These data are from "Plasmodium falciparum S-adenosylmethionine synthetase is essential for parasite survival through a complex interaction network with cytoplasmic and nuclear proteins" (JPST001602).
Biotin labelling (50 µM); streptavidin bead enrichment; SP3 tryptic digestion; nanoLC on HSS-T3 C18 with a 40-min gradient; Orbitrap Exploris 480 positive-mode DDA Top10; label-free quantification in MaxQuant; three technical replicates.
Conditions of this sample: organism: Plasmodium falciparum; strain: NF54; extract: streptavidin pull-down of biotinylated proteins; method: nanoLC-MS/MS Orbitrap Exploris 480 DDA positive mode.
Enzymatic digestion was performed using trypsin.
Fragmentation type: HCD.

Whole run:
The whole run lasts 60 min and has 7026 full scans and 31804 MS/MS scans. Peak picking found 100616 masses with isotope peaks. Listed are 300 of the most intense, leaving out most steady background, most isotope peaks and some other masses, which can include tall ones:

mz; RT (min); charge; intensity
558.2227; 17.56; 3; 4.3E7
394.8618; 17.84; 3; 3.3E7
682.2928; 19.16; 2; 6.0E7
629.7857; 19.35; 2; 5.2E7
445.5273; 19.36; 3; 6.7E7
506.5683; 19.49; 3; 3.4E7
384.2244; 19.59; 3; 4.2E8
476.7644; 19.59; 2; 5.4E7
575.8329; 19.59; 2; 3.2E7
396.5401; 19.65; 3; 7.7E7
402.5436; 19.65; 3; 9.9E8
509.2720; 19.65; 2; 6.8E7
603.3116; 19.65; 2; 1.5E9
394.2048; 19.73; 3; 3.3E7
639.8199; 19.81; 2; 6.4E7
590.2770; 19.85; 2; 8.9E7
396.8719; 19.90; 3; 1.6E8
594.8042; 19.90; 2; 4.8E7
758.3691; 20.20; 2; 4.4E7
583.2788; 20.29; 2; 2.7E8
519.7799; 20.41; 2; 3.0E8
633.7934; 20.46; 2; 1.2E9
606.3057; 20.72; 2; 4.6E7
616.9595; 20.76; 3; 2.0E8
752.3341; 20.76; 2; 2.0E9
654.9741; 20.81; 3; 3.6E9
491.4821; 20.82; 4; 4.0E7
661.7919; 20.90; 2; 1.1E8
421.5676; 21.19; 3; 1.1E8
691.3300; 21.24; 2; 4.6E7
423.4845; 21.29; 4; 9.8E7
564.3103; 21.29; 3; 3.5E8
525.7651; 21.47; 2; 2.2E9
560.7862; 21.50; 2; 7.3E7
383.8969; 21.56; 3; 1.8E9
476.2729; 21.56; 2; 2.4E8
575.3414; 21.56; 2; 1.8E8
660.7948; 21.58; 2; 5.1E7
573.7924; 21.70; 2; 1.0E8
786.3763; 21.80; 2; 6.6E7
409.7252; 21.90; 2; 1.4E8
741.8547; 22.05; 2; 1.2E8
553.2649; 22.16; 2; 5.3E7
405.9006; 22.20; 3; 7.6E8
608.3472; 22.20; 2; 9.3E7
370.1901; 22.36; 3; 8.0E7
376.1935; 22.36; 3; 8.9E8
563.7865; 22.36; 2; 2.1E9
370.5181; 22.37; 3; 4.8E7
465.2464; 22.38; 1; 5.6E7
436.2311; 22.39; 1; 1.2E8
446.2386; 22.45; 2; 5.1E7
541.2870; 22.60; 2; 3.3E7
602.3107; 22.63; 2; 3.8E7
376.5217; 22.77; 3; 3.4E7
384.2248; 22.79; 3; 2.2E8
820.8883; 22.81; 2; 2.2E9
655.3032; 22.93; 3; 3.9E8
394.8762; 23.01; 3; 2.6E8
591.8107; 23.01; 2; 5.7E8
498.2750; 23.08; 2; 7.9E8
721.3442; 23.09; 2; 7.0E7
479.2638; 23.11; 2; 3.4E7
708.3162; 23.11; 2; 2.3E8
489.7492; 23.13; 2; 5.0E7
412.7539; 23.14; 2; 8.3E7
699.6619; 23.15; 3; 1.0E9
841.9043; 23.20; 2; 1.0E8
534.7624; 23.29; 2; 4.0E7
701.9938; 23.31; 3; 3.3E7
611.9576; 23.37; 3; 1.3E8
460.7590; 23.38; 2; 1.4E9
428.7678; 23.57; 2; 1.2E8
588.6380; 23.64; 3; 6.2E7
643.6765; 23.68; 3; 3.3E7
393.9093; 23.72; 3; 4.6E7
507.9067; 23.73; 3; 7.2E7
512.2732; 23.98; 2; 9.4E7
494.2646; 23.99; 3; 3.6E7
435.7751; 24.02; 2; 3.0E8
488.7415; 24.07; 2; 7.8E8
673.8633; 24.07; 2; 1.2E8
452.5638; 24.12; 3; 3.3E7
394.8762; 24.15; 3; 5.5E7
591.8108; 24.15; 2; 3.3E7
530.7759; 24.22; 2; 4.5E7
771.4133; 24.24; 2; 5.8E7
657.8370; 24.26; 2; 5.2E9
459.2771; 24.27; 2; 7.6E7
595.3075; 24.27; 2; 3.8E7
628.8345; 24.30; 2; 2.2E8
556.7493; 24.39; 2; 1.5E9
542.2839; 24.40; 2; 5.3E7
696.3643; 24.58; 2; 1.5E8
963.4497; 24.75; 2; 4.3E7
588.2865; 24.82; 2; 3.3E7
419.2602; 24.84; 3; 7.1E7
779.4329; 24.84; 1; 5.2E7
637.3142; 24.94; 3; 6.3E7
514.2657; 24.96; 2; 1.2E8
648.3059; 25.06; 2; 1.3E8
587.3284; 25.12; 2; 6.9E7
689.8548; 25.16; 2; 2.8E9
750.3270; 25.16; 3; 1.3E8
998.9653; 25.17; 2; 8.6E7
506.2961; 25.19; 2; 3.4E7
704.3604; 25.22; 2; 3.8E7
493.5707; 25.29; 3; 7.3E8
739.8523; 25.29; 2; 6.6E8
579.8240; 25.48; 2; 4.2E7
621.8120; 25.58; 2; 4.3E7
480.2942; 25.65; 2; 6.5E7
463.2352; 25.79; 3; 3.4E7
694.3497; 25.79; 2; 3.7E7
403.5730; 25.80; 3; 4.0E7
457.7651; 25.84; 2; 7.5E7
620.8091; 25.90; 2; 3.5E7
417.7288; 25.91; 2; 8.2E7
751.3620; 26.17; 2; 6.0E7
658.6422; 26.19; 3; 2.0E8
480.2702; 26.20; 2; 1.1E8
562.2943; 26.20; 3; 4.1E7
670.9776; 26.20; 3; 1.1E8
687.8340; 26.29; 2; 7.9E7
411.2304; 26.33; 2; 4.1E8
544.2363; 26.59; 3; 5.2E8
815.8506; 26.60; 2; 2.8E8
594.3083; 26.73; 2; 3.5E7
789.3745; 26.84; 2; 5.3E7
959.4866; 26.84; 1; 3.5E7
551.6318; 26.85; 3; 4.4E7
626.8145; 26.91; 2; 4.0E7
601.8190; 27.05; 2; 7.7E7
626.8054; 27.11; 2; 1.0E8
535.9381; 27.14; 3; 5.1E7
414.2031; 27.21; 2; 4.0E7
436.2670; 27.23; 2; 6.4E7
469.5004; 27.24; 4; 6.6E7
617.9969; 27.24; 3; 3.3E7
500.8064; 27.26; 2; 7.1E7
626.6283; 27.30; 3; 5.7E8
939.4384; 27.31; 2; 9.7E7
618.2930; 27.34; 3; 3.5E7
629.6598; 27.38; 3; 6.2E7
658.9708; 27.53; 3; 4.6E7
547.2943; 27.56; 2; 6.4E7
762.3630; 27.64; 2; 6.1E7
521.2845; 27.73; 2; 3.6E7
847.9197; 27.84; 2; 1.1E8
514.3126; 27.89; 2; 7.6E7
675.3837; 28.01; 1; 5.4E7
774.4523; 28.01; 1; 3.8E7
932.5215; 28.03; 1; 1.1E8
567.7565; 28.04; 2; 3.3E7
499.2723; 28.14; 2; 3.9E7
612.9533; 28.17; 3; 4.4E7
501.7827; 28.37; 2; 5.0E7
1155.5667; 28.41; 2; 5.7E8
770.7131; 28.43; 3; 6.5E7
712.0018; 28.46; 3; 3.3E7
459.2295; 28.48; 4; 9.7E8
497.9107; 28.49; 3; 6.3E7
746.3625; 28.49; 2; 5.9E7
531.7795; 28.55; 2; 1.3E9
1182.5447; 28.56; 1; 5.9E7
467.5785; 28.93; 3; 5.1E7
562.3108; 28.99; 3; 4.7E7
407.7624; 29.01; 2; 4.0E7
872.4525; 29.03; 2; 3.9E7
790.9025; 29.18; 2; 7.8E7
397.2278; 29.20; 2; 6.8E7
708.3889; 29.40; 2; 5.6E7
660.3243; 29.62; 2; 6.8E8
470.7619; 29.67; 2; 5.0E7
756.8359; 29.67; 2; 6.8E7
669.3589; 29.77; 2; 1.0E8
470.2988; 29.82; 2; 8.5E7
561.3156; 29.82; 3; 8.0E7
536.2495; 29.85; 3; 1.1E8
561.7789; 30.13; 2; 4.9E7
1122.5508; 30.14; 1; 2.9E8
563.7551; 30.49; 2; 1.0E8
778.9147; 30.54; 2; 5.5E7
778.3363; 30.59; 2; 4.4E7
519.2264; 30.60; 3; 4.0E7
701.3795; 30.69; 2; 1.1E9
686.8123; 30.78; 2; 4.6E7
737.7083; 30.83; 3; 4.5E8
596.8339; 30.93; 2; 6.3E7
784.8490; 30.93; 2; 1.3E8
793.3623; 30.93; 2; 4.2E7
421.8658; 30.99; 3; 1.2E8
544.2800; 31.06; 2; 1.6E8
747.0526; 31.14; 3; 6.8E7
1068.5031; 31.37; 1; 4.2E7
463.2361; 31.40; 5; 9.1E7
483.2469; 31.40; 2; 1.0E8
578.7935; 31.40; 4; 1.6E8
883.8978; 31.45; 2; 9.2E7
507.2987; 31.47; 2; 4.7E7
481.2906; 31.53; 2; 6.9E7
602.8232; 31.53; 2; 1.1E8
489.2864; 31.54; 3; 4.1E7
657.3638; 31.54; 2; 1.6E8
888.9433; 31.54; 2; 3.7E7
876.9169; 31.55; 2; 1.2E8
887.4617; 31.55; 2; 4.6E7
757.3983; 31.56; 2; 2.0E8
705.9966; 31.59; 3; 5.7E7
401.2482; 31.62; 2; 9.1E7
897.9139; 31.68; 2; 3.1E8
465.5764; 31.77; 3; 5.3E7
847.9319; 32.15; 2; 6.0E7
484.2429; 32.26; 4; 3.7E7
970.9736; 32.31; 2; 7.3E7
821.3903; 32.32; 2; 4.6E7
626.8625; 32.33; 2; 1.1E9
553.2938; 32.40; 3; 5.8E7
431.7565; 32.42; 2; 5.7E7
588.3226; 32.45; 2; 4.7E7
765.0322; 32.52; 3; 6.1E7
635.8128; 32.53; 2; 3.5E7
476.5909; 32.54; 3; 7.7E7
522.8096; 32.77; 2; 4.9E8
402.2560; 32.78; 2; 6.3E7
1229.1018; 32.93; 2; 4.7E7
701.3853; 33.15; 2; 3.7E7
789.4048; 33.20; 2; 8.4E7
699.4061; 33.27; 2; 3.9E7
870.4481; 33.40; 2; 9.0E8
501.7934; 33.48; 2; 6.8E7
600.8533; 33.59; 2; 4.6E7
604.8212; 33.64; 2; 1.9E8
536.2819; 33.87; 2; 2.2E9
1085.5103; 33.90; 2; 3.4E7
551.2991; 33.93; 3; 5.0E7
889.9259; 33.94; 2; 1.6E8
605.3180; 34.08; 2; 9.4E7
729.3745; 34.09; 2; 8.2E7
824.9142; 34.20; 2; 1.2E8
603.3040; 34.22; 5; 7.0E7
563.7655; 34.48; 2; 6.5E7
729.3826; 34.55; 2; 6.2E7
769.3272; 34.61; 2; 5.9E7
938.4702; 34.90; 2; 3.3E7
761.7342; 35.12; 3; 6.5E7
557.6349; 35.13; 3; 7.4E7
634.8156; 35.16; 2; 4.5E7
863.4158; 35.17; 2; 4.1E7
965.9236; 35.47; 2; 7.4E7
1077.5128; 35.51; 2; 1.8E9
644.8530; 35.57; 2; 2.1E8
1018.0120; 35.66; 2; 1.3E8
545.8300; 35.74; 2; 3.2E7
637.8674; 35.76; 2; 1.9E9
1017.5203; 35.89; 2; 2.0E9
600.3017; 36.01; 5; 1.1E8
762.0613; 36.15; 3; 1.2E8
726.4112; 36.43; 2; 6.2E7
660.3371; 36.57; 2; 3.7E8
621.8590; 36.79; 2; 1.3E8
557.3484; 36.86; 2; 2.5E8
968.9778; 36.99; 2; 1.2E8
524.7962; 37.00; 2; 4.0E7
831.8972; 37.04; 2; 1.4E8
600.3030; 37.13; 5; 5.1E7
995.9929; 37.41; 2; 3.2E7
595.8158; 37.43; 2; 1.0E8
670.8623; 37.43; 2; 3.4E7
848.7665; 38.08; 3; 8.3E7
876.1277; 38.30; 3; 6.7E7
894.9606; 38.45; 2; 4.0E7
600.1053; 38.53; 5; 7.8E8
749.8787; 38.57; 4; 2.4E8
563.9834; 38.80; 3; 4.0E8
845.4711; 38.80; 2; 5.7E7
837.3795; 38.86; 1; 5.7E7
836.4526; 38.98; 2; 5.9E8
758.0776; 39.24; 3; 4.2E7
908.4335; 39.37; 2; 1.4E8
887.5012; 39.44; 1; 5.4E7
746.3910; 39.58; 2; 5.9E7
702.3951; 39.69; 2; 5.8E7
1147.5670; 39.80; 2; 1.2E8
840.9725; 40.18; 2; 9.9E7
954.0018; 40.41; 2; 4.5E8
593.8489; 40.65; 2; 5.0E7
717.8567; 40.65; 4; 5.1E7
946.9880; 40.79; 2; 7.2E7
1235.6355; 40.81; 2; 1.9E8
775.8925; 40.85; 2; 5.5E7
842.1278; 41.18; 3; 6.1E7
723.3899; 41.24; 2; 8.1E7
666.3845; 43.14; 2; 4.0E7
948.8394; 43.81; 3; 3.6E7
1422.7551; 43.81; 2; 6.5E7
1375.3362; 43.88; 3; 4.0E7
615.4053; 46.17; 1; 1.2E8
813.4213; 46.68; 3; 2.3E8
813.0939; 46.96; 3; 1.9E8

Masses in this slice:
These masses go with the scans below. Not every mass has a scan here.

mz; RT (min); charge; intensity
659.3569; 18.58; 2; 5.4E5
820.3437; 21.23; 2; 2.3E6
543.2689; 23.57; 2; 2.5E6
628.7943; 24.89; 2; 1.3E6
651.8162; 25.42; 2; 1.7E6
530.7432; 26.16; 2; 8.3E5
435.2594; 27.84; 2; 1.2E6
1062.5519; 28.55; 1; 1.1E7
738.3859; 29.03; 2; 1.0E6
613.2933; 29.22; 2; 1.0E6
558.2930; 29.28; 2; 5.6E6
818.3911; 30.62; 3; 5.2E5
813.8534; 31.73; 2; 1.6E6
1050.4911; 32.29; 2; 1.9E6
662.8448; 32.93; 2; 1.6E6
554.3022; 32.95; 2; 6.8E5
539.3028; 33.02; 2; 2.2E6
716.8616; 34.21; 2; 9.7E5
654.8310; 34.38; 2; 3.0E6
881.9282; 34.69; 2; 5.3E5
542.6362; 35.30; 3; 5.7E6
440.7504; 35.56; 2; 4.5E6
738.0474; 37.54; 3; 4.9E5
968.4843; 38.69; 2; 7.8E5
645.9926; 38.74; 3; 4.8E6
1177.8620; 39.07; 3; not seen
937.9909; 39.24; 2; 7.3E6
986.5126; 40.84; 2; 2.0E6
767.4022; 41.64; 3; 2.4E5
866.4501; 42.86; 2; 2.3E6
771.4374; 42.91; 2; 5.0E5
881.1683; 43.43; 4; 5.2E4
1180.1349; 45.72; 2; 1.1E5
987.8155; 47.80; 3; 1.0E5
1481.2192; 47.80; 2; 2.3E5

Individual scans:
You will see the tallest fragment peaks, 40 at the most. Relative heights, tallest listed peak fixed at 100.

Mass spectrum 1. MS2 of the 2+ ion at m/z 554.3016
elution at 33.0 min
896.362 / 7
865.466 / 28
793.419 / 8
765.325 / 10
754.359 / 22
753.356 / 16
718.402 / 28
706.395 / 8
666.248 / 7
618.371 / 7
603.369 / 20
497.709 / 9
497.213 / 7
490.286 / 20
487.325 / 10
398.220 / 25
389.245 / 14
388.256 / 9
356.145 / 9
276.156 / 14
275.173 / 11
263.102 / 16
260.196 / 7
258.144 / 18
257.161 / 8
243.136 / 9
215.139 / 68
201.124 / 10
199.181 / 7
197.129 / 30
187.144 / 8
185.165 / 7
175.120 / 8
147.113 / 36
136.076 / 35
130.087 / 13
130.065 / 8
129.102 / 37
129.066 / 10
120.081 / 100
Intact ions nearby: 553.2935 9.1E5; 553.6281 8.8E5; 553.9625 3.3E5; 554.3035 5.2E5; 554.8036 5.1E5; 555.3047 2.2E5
Interpretation: EIFDITIEK (confidence 99%)
Peak identities: 147.113 -> y1; 276.156 -> y2; 389.245 -> y3; 490.286 -> y4; 603.369 -> y5; 718.402 -> y6; 865.466 -> y7; 243.136 -> b2; 129.102 -> y1-H2O; 130.087 -> y1-NH3; 258.144 -> y2-H2O; 215.139 -> a2; 263.102 -> FD internal; 120.081 -> Imm-F
Looks chimeric with: LFHPEEISSMVLQK, charge 3, m/z 553.29; its peaks: 275.173 -> y2; 388.256 -> y3; 398.220 -> b3; 487.325 -> y4; 753.356 -> b6

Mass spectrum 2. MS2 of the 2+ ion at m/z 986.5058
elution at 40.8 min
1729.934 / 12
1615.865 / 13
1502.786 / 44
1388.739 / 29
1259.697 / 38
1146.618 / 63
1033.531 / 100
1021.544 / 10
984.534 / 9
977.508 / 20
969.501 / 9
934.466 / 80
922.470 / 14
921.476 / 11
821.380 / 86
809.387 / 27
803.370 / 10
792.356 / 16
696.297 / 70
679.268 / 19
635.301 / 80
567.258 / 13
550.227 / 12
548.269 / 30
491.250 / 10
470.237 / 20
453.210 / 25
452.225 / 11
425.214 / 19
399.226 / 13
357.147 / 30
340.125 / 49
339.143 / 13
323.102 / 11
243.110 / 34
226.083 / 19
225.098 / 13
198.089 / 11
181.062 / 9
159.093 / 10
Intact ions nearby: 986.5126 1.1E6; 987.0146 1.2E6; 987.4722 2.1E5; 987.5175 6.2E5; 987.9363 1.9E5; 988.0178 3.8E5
Interpretation: QNNLNELIVLWSGNTEK (confidence 90%)
Peak identities: 491.250 -> y4; 548.269 -> y5; 635.301 -> y6; 821.380 -> y7; 934.466 -> y8; 1033.531 -> y9; 1146.618 -> y10; 1259.697 -> y11; 1388.739 -> y12; 1502.786 -> y13; 1615.865 -> y14; 1729.934 -> y15; 922.470 -> y16^2+; 243.110 -> b2; 357.147 -> b3; 470.237 -> b4; 803.370 -> y7-H2O; 225.098 -> b2-H2O; 226.083 -> b2-NH3; 339.143 -> b3-H2O; 340.125 -> b3-NH3; 452.225 -> b4-H2O; 453.210 -> b4-NH3; 567.258 -> b5-NH3; 696.297 -> b6-NH3; 809.387 -> b7-NH3; 921.476 -> b8-H2O; 1021.544 -> b9-NH3; 977.508 -> precursor-H2O^2+; 159.093 -> Imm-W

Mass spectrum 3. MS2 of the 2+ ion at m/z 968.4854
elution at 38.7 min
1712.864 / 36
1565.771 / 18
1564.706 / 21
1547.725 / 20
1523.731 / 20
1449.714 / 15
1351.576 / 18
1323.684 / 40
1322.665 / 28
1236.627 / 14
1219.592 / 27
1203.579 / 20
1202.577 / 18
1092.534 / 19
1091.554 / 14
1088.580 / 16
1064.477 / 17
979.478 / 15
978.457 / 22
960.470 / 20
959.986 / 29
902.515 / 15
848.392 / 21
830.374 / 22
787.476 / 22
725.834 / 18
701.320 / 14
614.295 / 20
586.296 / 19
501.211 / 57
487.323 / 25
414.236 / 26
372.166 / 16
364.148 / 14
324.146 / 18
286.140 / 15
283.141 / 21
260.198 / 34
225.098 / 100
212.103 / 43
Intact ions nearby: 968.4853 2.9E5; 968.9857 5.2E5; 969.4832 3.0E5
Interpretation: HSFEISFWDSNVNLIK (confidence 99%)
Peak identities: 260.198 -> y2; 487.323 -> y4; 787.476 -> y7; 1088.580 -> y9; 1322.665 -> y11; 225.098 -> b2; 372.166 -> b3; 501.211 -> b4; 614.295 -> b5; 701.320 -> b6; 848.392 -> b7; 830.374 -> b7-H2O; 586.296 -> a5; 959.986 -> precursor-NH3^2+; 364.148 -> SFE internal

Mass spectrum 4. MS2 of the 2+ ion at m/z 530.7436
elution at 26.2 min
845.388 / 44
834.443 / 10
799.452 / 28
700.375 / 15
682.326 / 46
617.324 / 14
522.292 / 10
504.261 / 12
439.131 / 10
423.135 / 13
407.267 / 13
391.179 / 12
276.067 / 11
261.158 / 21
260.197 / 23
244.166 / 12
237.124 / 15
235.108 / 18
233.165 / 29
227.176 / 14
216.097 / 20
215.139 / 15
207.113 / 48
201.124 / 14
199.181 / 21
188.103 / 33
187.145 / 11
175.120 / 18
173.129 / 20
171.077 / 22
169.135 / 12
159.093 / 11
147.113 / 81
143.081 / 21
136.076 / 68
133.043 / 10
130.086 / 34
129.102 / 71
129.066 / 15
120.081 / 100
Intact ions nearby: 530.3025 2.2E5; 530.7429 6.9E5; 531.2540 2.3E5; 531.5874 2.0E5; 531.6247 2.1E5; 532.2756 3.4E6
Interpretation: NTYC[Carbamidomethyl]DFLK (confidence 99%)
Peak identities: 147.113 -> y1; 260.197 -> y2; 407.267 -> y3; 522.292 -> y4; 682.326 -> y5; 845.388 -> y6; 216.097 -> b2; 129.102 -> y1-H2O; 130.086 -> y1-NH3; 188.103 -> a2; 233.165 -> FL-CO internal; 261.158 -> FL internal; 276.067 -> C[Carbamidomethyl]D internal; 423.135 -> C[Carbamidomethyl]DF internal; 439.131 -> YC[Carbamidomethyl]D internal; 120.081 -> Imm-F; 133.043 -> Imm-C(cam); 136.076 -> Imm-Y

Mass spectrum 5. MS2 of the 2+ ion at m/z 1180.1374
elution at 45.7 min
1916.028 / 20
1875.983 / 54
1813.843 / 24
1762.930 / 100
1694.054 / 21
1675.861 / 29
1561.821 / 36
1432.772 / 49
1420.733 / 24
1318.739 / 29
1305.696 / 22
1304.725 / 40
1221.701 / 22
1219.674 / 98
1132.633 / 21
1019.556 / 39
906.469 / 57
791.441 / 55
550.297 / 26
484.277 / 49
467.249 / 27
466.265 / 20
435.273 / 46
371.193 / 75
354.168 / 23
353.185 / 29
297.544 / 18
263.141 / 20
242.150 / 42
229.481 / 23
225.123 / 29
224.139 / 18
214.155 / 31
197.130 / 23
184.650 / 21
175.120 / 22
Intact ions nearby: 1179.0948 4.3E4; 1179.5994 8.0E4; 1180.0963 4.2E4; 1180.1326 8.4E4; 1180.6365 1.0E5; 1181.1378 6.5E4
Interpretation: QLEILSNENVSLIDQIDFLR (confidence 99%)
Peak identities: 175.120 -> y1; 435.273 -> y3; 550.297 -> y4; 791.441 -> y6; 906.469 -> y7; 1019.556 -> y8; 1132.633 -> y9; 1219.674 -> y10; 1318.739 -> y11; 1432.772 -> y12; 1561.821 -> y13; 1675.861 -> y14; 1762.930 -> y15; 1875.983 -> y16; 242.150 -> b2; 371.193 -> b3; 484.277 -> b4; 224.139 -> b2-H2O; 225.123 -> b2-NH3; 353.185 -> b3-H2O; 354.168 -> b3-NH3; 466.265 -> b4-H2O; 467.249 -> b4-NH3; 214.155 -> a2

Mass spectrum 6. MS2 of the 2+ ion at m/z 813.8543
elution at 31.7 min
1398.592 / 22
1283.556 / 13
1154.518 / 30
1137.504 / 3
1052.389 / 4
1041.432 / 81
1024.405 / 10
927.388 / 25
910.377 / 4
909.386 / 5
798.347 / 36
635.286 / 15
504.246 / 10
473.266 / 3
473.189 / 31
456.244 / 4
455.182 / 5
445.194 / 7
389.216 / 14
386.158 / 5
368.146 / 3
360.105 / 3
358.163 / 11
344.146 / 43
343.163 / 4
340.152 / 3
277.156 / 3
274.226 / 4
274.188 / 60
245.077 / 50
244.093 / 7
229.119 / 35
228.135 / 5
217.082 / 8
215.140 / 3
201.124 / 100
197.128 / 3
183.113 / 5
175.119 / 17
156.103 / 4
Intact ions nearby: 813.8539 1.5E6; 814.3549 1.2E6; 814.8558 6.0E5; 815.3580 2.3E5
Interpretation: DIDEINEYMDDVR (confidence 99%)
Peak identities: 175.119 -> y1; 274.188 -> y2; 389.216 -> y3; 504.246 -> y4; 635.286 -> y5; 798.347 -> y6; 927.388 -> y7; 1041.432 -> y8; 1154.518 -> y9; 1283.556 -> y10; 1398.592 -> y11; 229.119 -> b2; 344.146 -> b3; 473.189 -> b4; 909.386 -> y7-H2O; 1024.405 -> y8-NH3; 455.182 -> b4-H2O; 201.124 -> a2; 445.194 -> a4; 217.082 -> DE-CO internal; 228.135 -> IN internal; 244.093 -> NE internal; 245.077 -> DE internal; 340.152 -> IDE-H2O internal; 358.163 -> IDE internal

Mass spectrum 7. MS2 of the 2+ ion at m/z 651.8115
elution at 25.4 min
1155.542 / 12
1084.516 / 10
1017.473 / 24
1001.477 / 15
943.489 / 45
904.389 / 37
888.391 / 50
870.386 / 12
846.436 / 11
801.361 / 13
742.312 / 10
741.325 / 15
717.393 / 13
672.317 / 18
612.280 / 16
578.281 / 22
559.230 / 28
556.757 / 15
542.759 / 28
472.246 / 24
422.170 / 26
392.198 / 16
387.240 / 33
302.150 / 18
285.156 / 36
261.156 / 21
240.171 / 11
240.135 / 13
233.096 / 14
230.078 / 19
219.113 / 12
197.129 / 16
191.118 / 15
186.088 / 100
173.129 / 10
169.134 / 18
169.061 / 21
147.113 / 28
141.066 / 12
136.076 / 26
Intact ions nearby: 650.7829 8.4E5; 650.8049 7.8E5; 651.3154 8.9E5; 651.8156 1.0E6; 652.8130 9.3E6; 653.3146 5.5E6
Interpretation: ANVLYEGYMNK picked at isotope +1 (confidence 90%)
Peak identities: 147.113 -> y1; 261.156 -> y2; 392.198 -> y3; 612.280 -> y5; 741.325 -> y6; 904.389 -> y7; 1017.473 -> y8; 186.088 -> b2; 285.156 -> b3; 169.061 -> b2-NH3; 136.076 -> Imm-Y

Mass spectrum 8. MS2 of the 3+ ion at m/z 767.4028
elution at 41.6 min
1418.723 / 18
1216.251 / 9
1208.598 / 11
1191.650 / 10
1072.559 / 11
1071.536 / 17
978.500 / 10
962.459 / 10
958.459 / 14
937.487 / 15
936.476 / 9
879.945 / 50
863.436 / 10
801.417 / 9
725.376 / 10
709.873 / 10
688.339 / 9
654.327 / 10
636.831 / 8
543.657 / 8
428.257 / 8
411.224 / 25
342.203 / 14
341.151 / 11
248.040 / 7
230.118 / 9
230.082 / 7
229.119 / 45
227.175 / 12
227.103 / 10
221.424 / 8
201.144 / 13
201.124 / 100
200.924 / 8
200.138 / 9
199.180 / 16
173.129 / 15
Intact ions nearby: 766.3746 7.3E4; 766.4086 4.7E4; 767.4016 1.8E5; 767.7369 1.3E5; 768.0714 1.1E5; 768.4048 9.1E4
Interpretation: DILSLPENPLHLYELENYK (confidence 90%)
Peak identities: 958.459 -> y7; 1071.536 -> y8; 1208.598 -> y9; 1418.723 -> y11; 709.873 -> y11^2+; 879.945 -> y14^2+; 936.476 -> y15^2+; 229.119 -> b2; 342.203 -> b3; 411.224 -> b4-H2O; 201.124 -> a2; 199.180 -> IL-CO internal; 227.103 -> PE internal; 227.175 -> IL internal; 688.339 -> PENPLH internal

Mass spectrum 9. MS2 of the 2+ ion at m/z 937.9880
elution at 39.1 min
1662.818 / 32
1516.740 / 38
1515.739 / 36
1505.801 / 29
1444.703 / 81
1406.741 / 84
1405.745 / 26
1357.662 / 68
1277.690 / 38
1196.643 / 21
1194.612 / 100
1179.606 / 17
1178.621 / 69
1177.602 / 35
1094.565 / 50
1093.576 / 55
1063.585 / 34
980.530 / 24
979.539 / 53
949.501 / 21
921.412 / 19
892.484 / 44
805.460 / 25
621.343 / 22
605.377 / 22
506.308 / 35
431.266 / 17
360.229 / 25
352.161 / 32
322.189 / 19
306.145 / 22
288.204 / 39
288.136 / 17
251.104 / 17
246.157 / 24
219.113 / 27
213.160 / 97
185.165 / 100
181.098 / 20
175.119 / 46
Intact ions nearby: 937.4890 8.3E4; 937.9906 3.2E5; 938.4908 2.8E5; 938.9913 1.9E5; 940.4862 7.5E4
Interpretation: VIFASYTNSSALDFIAR (confidence 99%)
Peak identities: 175.119 -> y1; 246.157 -> y2; 506.308 -> y4; 621.343 -> y5; 805.460 -> y7; 892.484 -> y8; 979.539 -> y9; 1093.576 -> y10; 1194.612 -> y11; 1357.662 -> y12; 1444.703 -> y13; 1515.739 -> y14; 1662.818 -> y15; 213.160 -> b2; 360.229 -> b3; 431.266 -> b4; 1516.740 -> b14; 1177.602 -> y11-NH3; 185.165 -> a2; 219.113 -> FA internal; 251.104 -> SY internal; 288.136 -> FAS-H2O internal; 306.145 -> FAS internal

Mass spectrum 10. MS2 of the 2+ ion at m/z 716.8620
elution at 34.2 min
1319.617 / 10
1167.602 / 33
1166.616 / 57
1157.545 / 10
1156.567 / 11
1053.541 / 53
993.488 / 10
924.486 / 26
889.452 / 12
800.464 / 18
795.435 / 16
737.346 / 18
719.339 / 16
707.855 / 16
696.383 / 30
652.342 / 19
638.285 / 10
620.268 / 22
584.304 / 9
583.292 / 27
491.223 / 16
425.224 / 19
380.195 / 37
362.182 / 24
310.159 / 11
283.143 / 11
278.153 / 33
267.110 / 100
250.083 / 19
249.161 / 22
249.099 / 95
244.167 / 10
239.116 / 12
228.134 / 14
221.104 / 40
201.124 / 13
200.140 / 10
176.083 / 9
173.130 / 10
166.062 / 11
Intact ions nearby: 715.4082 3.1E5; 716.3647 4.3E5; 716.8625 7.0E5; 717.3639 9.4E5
Interpretation: EHLEEVLGTFMK (confidence 99%)
Peak identities: 278.153 -> y2; 425.224 -> y3; 583.292 -> y5; 696.383 -> y6; 795.435 -> y7; 924.486 -> y8; 1053.541 -> y9; 1166.616 -> y10; 652.342 -> y11^2+; 267.110 -> b2; 380.195 -> b3; 638.285 -> b5; 737.346 -> b6; 249.099 -> b2-H2O; 362.182 -> b3-H2O; 491.223 -> b4-H2O; 620.268 -> b5-H2O; 719.339 -> b6-H2O; 889.452 -> b8-H2O; 239.116 -> a2; 707.855 -> precursor-H2O^2+

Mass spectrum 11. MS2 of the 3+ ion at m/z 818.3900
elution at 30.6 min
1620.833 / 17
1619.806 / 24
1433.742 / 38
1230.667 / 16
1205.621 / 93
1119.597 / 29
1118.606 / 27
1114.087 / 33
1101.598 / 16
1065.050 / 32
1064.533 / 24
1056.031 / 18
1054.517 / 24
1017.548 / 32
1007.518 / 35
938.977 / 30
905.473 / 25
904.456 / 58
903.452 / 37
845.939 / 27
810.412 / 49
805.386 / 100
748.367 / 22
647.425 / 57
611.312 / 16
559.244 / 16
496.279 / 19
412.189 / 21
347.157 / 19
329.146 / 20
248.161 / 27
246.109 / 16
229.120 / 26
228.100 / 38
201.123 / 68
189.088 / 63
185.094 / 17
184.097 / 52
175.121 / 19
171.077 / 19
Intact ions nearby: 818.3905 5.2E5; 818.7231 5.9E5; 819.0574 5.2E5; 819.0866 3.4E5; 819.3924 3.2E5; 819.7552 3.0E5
Interpretation: unknown

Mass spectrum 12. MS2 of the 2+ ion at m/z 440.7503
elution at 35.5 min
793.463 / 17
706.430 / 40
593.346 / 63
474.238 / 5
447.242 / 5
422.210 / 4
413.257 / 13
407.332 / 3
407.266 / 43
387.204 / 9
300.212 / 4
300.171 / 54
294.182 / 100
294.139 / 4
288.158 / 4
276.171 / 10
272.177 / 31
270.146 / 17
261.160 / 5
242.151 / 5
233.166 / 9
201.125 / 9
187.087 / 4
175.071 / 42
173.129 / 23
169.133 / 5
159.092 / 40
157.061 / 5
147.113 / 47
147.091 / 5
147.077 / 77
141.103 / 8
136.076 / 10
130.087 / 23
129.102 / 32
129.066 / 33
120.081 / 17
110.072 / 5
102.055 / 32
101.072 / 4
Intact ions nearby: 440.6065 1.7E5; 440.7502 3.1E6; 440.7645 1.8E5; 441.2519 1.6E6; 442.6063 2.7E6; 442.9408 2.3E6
Interpretation: SSLWIFK (confidence 99%)
Peak identities: 147.113 -> y1; 294.182 -> y2; 407.266 -> y3; 593.346 -> y4; 706.430 -> y5; 793.463 -> y6; 175.071 -> b2; 288.158 -> b3; 474.238 -> b4; 129.102 -> y1-H2O; 130.087 -> y1-NH3; 276.171 -> y2-H2O; 157.061 -> b2-H2O; 270.146 -> b3-H2O; 147.077 -> a2; 173.129 -> SL-CO internal; 201.125 -> SL internal; 233.166 -> IF-CO internal; 261.160 -> IF internal; 272.177 -> LW-CO internal; 300.171 -> LW internal; 387.204 -> SLW internal; 413.257 -> LWI internal; 447.242 -> WIF internal; 120.081 -> Imm-F; 159.092 -> Imm-W

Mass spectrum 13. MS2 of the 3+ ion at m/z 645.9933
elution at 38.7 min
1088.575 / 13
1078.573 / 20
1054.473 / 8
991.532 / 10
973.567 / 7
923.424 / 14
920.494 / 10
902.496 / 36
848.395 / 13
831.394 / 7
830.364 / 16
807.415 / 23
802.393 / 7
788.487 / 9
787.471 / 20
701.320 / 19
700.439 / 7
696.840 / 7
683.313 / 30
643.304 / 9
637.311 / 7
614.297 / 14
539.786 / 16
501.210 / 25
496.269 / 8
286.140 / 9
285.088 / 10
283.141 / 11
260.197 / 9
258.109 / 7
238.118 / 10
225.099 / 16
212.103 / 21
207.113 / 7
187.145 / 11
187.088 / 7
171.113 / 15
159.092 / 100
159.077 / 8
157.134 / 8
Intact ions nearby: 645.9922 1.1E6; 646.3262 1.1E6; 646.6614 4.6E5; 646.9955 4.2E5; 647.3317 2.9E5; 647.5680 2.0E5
Same neutral mass as scan 3, at another charge and at about the same time. Recurring here: scan 3's b2, b4, b5, b6, b7, y2, y7 and y9.
Interpretation: HSFEISFWDSNVNLIK (confidence 99%)
Peak identities: 260.197 -> y2; 187.145 -> y3^2+; 700.439 -> y6; 787.471 -> y7; 902.496 -> y8; 1088.575 -> y9; 225.099 -> b2; 501.210 -> b4; 614.297 -> b5; 701.320 -> b6; 848.395 -> b7; 683.313 -> b6-H2O; 159.092 -> Imm-W

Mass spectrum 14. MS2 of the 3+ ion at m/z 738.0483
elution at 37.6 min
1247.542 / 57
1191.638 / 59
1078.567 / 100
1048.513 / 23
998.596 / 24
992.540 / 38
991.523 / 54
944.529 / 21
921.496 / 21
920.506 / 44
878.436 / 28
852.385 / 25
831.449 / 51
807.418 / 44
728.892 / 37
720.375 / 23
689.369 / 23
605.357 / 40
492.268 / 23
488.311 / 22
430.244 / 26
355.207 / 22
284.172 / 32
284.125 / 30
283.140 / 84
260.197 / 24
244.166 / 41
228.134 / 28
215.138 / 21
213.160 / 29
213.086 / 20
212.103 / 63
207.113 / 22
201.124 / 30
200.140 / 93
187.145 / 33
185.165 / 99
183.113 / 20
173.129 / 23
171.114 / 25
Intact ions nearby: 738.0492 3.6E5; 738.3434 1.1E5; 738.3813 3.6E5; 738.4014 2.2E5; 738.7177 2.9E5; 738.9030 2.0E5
Interpretation: VIEEEHDITTTLDEVVELK (confidence 90%)
Peak identities: 260.197 -> y2; 488.311 -> y4; 831.449 -> y7; 944.529 -> y8; 213.160 -> b2; 852.385 -> b7; 1048.513 -> b9-H2O; 185.165 -> a2

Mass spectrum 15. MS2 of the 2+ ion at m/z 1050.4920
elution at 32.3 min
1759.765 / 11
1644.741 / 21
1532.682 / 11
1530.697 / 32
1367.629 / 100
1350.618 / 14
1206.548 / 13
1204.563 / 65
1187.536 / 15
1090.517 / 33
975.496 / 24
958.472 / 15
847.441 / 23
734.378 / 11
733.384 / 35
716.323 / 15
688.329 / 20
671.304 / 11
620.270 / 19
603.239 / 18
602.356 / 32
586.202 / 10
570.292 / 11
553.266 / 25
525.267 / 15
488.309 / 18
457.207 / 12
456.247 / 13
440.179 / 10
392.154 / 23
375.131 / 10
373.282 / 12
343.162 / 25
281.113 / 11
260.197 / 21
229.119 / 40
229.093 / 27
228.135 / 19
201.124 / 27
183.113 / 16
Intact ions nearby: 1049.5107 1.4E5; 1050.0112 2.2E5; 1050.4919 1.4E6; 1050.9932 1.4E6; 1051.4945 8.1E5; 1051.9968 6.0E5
Interpretation: IDINNYYNDQNMNDLIK (confidence 99%)
Peak identities: 260.197 -> y2; 373.282 -> y3; 488.309 -> y4; 602.356 -> y5; 847.441 -> y7; 975.496 -> y8; 1090.517 -> y9; 1204.563 -> y10; 1367.629 -> y11; 1530.697 -> y12; 1644.741 -> y13; 229.119 -> b2; 456.247 -> b4; 570.292 -> b5; 958.472 -> y8-NH3; 1187.536 -> y10-NH3; 1350.618 -> y11-NH3; 553.266 -> b5-NH3; 716.323 -> b6-NH3; 201.124 -> a2; 228.135 -> IN internal; 229.093 -> NN internal; 343.162 -> DIN internal; 457.207 -> DINN internal

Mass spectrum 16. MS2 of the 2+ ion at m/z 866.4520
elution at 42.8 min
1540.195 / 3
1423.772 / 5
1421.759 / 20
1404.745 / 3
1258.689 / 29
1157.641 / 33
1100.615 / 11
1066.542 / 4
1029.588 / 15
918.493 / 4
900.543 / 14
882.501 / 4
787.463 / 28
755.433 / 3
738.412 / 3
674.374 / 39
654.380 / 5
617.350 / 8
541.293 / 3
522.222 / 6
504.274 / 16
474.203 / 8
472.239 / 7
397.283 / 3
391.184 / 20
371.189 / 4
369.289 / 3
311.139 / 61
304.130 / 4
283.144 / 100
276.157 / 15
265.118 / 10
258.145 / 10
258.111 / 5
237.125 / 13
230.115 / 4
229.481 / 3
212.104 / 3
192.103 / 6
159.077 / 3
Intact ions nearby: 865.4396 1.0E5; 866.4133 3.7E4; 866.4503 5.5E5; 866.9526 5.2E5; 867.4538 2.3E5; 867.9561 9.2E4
Interpretation: YFYTGAEILGLIDEK (confidence 99%)
Peak identities: 276.157 -> y2; 391.184 -> y3; 504.274 -> y4; 617.350 -> y5; 674.374 -> y6; 787.463 -> y7; 900.543 -> y8; 1029.588 -> y9; 1100.615 -> y10; 1157.641 -> y11; 1258.689 -> y12; 1421.759 -> y13; 311.139 -> b2; 474.203 -> b3; 258.145 -> y2-H2O; 1404.745 -> y13-NH3; 283.144 -> a2; 159.077 -> TG internal; 212.104 -> TGA-H2O internal; 230.115 -> TGA internal; 237.125 -> YT-CO internal; 258.111 -> GAE internal; 265.118 -> YT internal; 397.283 -> ILGL internal

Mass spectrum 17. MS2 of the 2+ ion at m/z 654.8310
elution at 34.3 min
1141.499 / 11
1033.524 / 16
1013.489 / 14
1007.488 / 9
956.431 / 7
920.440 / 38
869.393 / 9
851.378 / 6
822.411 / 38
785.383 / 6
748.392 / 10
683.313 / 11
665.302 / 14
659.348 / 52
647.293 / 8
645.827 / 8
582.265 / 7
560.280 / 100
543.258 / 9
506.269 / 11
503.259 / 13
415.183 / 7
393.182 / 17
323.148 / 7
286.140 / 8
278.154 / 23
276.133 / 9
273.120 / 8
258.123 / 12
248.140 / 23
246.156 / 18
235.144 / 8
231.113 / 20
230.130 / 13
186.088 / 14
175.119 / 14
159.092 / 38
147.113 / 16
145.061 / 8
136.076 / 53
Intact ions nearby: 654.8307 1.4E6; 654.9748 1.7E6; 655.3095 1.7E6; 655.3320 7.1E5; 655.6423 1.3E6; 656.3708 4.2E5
Interpretation: QFIGDLEIDMK (confidence 99%)
Peak identities: 147.113 -> y1; 278.154 -> y2; 393.182 -> y3; 506.269 -> y4; 748.392 -> y6; 920.440 -> y8; 1033.524 -> y9; 276.133 -> b2; 258.123 -> b2-H2O; 543.258 -> b5-H2O; 785.383 -> b7-H2O; 1013.489 -> b9-H2O; 248.140 -> a2; 645.827 -> precursor-H2O^2+; 286.140 -> IGD internal; 415.183 -> GDLE internal
Looks chimeric with: NAHSATTWSGQYVGGAEAR, charge 3, m/z 654.97; its peaks: 175.119 -> y1; 186.088 -> b2; 246.156 -> y2; 323.148 -> b3; 503.259 -> y5; 560.280 -> y6; 582.265 -> b6; 659.348 -> y7; 683.313 -> b7; 822.411 -> y8; 869.393 -> b8; 1007.488 -> y10; 1141.499 -> b11

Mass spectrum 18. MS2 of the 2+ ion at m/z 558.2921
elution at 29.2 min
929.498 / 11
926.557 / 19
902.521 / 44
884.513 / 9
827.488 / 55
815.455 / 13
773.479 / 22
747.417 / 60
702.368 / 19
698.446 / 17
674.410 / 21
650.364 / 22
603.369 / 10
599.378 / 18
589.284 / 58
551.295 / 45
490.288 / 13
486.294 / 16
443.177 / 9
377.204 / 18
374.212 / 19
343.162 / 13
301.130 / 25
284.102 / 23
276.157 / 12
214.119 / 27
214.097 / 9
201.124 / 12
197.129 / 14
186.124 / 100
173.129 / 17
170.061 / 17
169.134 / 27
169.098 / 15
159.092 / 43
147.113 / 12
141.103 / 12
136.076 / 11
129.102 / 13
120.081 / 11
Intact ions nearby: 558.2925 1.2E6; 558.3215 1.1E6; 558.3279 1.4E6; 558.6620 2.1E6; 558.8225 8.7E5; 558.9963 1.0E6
Interpretation: WNILPSEEK (confidence 99%)
Peak identities: 147.113 -> y1; 276.157 -> y2; 589.284 -> y5; 702.368 -> y6; 815.455 -> y7; 929.498 -> y8; 301.130 -> b2; 129.102 -> y1-H2O; 284.102 -> b2-NH3; 443.177 -> PSEE internal; 159.092 -> Imm-W
Looks chimeric with: NVEVALLTEK, charge 2, m/z 558.32; its peaks: 214.119 -> b2; 343.162 -> b3; 377.204 -> y3; 490.288 -> y4; 603.369 -> y5; 674.410 -> y6; 773.479 -> y7; 902.521 -> y8

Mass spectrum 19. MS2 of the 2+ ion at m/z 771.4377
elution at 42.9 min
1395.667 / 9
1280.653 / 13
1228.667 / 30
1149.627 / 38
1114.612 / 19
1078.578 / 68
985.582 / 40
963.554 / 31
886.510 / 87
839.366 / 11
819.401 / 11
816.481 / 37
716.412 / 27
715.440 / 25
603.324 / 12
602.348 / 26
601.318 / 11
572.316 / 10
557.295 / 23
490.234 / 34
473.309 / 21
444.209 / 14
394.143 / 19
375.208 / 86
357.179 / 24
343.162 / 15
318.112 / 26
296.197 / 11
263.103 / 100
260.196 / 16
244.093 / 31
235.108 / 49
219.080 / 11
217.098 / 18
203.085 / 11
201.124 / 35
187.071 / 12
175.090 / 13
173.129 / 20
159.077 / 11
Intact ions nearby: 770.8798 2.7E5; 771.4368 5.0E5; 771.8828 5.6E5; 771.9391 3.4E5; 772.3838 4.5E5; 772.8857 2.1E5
Interpretation: LSINEVGLLIDPMK (confidence 99%)
Peak identities: 375.208 -> y3; 490.234 -> y4; 603.324 -> y5; 886.510 -> y8; 985.582 -> y9; 1114.612 -> y10; 1228.667 -> y11; 201.124 -> b2; 557.295 -> b5; 296.197 -> b3-H2O; 173.129 -> a2; 343.162 -> NEV internal; 357.179 -> INE internal; 444.209 -> SINE internal
Looks chimeric with: FDMADFTIENVLK, charge 2, m/z 771.88; its peaks: 260.196 -> y2; 263.103 -> b2; 394.143 -> b3; 473.309 -> y4; 715.440 -> y6; 816.481 -> y7; 963.554 -> y8; 1078.578 -> y9; 1149.627 -> y10; 1280.653 -> y11

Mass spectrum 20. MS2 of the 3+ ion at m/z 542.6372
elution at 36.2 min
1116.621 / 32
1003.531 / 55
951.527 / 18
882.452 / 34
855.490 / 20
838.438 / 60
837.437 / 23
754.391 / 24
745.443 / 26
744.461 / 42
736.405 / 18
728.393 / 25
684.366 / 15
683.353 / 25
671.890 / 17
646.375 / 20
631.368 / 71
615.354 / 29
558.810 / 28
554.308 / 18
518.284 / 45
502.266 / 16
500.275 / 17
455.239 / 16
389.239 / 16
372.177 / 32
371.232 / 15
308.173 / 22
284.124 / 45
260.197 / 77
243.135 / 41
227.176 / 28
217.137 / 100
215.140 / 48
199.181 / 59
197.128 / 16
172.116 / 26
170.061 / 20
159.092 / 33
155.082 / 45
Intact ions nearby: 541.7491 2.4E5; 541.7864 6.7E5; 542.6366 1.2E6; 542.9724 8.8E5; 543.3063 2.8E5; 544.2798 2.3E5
Interpretation: IGHFVEAQILEELK (confidence 70%); GPEIIIEEVKEEIK (confidence 15%)
More than one peptide fits the precursor and some of the fragments.
Peak identities (top candidate): 260.197 -> y2; 389.239 -> y3; 518.284 -> y4; 631.368 -> y5; 744.461 -> y6; 728.393 -> y12^2+; 308.173 -> b3; 455.239 -> b4; 554.308 -> b5; 683.353 -> b6; 754.391 -> b7; 882.452 -> b8; 371.232 -> y3-H2O; 500.275 -> y4-H2O; 855.490 -> y7-NH3; 372.177 -> LEE internal

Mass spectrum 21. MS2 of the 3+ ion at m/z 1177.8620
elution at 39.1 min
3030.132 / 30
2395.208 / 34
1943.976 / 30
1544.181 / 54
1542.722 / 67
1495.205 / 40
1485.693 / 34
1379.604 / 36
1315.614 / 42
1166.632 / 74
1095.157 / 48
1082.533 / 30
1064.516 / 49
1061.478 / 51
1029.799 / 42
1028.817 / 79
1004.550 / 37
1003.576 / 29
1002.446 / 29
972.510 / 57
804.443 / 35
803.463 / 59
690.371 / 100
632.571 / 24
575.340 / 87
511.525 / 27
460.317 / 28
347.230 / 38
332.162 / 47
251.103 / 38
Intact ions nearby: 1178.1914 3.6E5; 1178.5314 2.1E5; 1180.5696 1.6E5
Interpretation: no confident match

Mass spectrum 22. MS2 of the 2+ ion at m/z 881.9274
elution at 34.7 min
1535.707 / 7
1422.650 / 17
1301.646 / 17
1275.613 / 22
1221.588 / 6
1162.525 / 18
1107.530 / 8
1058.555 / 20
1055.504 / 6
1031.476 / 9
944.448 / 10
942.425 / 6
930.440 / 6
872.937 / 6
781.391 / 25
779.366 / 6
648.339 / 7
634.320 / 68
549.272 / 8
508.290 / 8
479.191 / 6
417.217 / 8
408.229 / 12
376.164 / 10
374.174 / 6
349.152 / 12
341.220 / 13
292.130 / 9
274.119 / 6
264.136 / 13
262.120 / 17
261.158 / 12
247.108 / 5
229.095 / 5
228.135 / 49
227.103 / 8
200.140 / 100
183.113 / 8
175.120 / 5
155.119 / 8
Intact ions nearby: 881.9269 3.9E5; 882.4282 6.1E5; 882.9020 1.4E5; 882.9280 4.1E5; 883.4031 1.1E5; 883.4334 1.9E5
Interpretation: NIISNNYYFPEFNK (confidence 99%)
Peak identities: 261.158 -> y2; 408.229 -> y3; 634.320 -> y5; 781.391 -> y6; 944.448 -> y7; 1107.530 -> y8; 1422.650 -> y11; 1535.707 -> y12; 228.135 -> b2; 341.220 -> b3; 200.140 -> a2; 872.937 -> precursor-H2O^2+; 227.103 -> PE internal; 229.095 -> NN internal; 262.120 -> FN internal; 374.174 -> FPE internal; 479.191 -> SNNY internal

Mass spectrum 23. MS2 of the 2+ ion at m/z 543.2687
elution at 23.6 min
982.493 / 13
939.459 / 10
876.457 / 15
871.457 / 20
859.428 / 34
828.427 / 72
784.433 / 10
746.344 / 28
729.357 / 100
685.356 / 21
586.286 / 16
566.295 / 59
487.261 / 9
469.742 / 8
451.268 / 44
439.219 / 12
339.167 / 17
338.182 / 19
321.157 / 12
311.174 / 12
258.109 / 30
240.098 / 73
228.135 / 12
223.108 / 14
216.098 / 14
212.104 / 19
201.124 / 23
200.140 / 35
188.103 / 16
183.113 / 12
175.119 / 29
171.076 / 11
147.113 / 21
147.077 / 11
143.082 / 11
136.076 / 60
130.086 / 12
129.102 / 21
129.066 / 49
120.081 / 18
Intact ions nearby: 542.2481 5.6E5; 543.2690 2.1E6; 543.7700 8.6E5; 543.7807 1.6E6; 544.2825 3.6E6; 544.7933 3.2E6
Interpretation: EQVYDIYR (confidence 99%)
Peak identities: 175.119 -> y1; 338.182 -> y2; 451.268 -> y3; 566.295 -> y4; 729.357 -> y5; 828.427 -> y6; 258.109 -> b2; 321.157 -> y2-NH3; 939.459 -> y7-NH3; 469.742 -> y7-H2O^2+; 240.098 -> b2-H2O; 339.167 -> b3-H2O; 200.140 -> QV-CO internal; 228.135 -> QV internal; 136.076 -> Imm-Y

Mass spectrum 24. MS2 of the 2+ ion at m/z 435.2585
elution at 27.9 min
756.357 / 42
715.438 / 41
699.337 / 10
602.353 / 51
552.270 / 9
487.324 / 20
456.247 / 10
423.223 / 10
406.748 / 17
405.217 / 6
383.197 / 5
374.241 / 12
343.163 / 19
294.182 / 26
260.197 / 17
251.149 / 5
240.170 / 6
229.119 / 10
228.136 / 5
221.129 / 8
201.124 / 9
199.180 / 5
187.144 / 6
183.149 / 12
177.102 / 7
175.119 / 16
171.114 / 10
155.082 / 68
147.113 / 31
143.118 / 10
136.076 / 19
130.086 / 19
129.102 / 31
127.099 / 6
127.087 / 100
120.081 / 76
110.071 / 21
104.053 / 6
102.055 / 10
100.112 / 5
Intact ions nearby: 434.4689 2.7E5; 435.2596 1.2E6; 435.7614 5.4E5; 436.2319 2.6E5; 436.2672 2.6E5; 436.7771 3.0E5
Interpretation: GPIDLNLK (confidence 99%)
Peak identities: 147.113 -> y1; 260.197 -> y2; 374.241 -> y3; 487.324 -> y4; 602.353 -> y5; 715.438 -> y6; 406.748 -> y7^2+; 155.082 -> b2; 383.197 -> b4; 129.102 -> y1-H2O; 130.086 -> y1-NH3; 127.087 -> a2; 240.170 -> a3; 201.124 -> ID-CO internal; 228.136 -> LN internal; 229.119 -> ID internal; 343.163 -> DLN internal; 456.247 -> IDLN internal

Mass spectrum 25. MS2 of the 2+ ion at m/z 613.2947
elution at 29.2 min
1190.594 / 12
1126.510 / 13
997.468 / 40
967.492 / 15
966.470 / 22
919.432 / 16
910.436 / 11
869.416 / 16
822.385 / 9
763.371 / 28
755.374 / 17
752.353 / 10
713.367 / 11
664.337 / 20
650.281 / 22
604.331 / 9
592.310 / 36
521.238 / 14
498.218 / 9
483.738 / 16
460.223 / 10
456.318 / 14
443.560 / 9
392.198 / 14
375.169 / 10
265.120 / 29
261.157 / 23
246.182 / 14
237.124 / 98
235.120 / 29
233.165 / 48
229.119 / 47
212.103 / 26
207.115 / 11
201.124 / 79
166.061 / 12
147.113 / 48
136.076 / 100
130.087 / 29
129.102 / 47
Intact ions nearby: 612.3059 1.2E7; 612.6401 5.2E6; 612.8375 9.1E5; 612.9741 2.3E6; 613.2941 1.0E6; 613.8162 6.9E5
Interpretation: VESFLEEMNK (confidence 99%)
Peak identities: 147.113 -> y1; 261.157 -> y2; 392.198 -> y3; 521.238 -> y4; 650.281 -> y5; 763.371 -> y6; 910.436 -> y7; 997.468 -> y8; 1126.510 -> y9; 229.119 -> b2; 129.102 -> y1-H2O; 130.087 -> y1-NH3; 375.169 -> y3-NH3; 201.124 -> a2

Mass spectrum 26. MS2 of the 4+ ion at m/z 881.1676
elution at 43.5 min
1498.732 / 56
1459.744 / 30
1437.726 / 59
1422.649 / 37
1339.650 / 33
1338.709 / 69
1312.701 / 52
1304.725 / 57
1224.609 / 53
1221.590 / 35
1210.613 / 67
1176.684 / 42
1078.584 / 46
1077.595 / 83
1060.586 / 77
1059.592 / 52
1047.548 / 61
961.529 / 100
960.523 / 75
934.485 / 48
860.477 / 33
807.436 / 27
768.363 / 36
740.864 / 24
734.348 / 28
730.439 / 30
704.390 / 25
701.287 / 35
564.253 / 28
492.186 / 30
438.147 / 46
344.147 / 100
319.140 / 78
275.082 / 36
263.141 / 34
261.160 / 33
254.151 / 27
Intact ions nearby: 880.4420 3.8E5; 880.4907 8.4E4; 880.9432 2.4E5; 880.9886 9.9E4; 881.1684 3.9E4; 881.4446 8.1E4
Interpretation: unknown

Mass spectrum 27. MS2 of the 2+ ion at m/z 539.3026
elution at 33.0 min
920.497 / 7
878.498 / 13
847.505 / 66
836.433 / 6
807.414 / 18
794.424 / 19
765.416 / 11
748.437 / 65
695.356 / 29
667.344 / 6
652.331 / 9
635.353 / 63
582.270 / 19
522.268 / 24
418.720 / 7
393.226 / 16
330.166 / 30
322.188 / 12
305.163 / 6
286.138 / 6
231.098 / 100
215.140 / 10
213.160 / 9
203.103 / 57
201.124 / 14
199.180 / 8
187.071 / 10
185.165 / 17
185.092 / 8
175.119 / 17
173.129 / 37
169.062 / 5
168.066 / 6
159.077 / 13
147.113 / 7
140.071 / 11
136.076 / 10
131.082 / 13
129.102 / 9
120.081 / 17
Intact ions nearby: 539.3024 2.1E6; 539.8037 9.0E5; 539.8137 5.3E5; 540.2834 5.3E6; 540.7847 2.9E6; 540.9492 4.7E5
Interpretation: TEVILEAFR (confidence 99%)
Peak identities: 175.119 -> y1; 322.188 -> y2; 393.226 -> y3; 522.268 -> y4; 635.353 -> y5; 748.437 -> y6; 847.505 -> y7; 231.098 -> b2; 330.166 -> b3; 305.163 -> y2-NH3; 203.103 -> a2; 185.165 -> VI-CO internal; 213.160 -> VI internal; 120.081 -> Imm-F

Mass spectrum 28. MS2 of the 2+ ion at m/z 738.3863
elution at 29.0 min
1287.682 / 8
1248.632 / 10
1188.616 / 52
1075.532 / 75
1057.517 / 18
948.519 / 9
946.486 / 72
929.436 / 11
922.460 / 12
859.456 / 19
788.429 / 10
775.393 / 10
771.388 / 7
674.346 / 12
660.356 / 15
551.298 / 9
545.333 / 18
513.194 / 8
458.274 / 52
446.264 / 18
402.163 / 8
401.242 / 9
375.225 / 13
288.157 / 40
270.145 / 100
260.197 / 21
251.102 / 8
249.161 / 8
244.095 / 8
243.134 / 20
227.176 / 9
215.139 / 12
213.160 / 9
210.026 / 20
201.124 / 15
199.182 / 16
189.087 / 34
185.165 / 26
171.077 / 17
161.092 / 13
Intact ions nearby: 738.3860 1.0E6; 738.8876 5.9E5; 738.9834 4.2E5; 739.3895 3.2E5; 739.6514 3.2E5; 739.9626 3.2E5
Interpretation: TSVIESAQDVADLK (confidence 99%)
Peak identities: 260.197 -> y2; 375.225 -> y3; 446.264 -> y4; 545.333 -> y5; 660.356 -> y6; 788.429 -> y7; 859.456 -> y8; 946.486 -> y9; 1075.532 -> y10; 1188.616 -> y11; 1287.682 -> y12; 189.087 -> b2; 288.157 -> b3; 401.242 -> b4; 771.388 -> y7-NH3; 1057.517 -> y10-H2O; 171.077 -> b2-H2O; 270.145 -> b3-H2O; 161.092 -> a2; 185.165 -> VI-CO internal; 213.160 -> VI internal; 215.139 -> IE-CO internal; 243.134 -> IE internal; 244.095 -> QD internal; 402.163 -> SAQD internal

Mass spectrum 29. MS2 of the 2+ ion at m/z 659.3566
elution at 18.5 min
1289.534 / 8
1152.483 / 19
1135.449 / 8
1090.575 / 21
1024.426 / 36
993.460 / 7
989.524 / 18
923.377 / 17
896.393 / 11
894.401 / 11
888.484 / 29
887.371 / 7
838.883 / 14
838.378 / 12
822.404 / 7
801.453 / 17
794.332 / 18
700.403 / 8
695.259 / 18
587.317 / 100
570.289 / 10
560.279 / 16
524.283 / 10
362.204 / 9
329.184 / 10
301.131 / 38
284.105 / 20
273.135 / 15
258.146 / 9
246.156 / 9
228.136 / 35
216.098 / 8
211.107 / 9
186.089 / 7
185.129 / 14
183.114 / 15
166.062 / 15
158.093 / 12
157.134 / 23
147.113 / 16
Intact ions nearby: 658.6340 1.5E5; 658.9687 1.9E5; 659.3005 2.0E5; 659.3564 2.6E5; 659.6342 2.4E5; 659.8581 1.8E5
Interpretation: INTTSTLPQTNK (confidence 99%)
Peak identities: 147.113 -> y1; 362.204 -> y3; 587.317 -> y5; 700.403 -> y6; 801.453 -> y7; 888.484 -> y8; 989.524 -> y9; 1090.575 -> y10; 228.136 -> b2; 329.184 -> b3; 570.289 -> y5-NH3; 211.107 -> b2-NH3; 216.098 -> NT internal

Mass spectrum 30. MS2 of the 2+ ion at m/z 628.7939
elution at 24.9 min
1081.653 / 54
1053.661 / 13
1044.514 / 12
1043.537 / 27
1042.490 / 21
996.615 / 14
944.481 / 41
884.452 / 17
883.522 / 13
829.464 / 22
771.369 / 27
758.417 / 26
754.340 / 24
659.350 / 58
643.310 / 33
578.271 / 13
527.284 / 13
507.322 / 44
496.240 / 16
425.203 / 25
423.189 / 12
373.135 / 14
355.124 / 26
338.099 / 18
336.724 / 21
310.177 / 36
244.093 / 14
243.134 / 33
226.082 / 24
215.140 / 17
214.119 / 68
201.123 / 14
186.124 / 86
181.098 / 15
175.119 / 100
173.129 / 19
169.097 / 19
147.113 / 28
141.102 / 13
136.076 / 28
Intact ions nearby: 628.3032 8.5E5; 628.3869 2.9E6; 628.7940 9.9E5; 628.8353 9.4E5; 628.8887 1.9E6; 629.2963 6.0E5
Interpretation: ENEIQFADYK (confidence 99%)
Peak identities: 147.113 -> y1; 310.177 -> y2; 425.203 -> y3; 496.240 -> y4; 643.310 -> y5; 771.369 -> y6; 884.452 -> y7; 244.093 -> b2; 373.135 -> b3; 754.340 -> y6-NH3; 226.082 -> b2-H2O; 355.124 -> b3-H2O; 136.076 -> Imm-Y

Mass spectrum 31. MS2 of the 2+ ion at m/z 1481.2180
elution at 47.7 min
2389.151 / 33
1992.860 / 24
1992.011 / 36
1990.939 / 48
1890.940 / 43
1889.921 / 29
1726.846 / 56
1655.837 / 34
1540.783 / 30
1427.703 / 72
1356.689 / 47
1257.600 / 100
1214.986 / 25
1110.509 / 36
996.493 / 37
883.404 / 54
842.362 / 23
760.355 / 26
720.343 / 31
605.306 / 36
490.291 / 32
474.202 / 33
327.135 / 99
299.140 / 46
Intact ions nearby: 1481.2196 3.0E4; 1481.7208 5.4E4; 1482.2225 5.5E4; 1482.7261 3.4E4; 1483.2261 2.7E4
Interpretation: YYFVGNNLTYADLAVFNLYDDIETK (confidence 99%)
Peak identities: 490.291 -> y4; 605.306 -> y5; 720.343 -> y6; 883.404 -> y7; 996.493 -> y8; 1110.509 -> y9; 1257.600 -> y10; 1356.689 -> y11; 1427.703 -> y12; 1540.783 -> y13; 1655.837 -> y14; 1726.846 -> y15; 1889.921 -> y16; 1990.939 -> y17; 2389.151 -> y21; 327.135 -> b2; 474.202 -> b3; 299.140 -> a2

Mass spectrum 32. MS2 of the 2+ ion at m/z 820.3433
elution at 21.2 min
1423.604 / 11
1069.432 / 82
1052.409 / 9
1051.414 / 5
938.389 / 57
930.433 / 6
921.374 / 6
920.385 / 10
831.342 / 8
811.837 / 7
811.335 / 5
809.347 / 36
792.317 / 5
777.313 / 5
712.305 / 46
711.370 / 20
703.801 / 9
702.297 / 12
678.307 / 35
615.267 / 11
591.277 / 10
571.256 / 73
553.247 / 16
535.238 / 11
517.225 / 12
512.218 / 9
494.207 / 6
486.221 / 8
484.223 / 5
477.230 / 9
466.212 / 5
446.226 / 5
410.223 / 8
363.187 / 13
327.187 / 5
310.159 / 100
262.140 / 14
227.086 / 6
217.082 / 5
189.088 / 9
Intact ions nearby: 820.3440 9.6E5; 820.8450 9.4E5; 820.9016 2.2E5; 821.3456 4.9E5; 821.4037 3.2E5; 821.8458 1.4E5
Interpretation: no confident match

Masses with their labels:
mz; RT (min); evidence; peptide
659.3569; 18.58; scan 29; INTTSTLPQTNK
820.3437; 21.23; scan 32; unlabelled
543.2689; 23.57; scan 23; EQVYDIYR
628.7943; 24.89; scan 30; ENEIQFADYK
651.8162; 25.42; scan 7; ANVLYEGYMNK picked at isotope +1
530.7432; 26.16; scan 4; NTYC[Carbamidomethyl]DFLK
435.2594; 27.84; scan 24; GPIDLNLK
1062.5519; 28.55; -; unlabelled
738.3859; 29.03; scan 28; TSVIESAQDVADLK
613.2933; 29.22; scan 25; VESFLEEMNK
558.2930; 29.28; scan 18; WNILPSEEK
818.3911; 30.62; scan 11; unlabelled
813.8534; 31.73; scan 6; DIDEINEYMDDVR
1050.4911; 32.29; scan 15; IDINNYYNDQNMNDLIK
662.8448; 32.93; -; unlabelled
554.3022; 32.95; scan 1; EIFDITIEK
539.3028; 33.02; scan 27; TEVILEAFR
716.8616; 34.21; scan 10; EHLEEVLGTFMK
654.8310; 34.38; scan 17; QFIGDLEIDMK
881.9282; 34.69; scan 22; NIISNNYYFPEFNK
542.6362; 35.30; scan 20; IGHFVEAQILEELK (uncertain)
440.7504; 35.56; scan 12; SSLWIFK
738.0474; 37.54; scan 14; VIEEEHDITTTLDEVVELK
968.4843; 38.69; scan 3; HSFEISFWDSNVNLIK
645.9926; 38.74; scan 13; HSFEISFWDSNVNLIK
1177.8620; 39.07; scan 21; unlabelled
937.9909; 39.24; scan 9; VIFASYTNSSALDFIAR
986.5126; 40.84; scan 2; QNNLNELIVLWSGNTEK
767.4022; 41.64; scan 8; DILSLPENPLHLYELENYK
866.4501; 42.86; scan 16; YFYTGAEILGLIDEK
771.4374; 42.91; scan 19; LSINEVGLLIDPMK
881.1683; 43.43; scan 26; unlabelled
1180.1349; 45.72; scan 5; QLEILSNENVSLIDQIDFLR
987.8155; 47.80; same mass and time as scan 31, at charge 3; YYFVGNNLTYADLAVFNLYDDIETK
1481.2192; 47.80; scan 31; YYFVGNNLTYADLAVFNLYDDIETK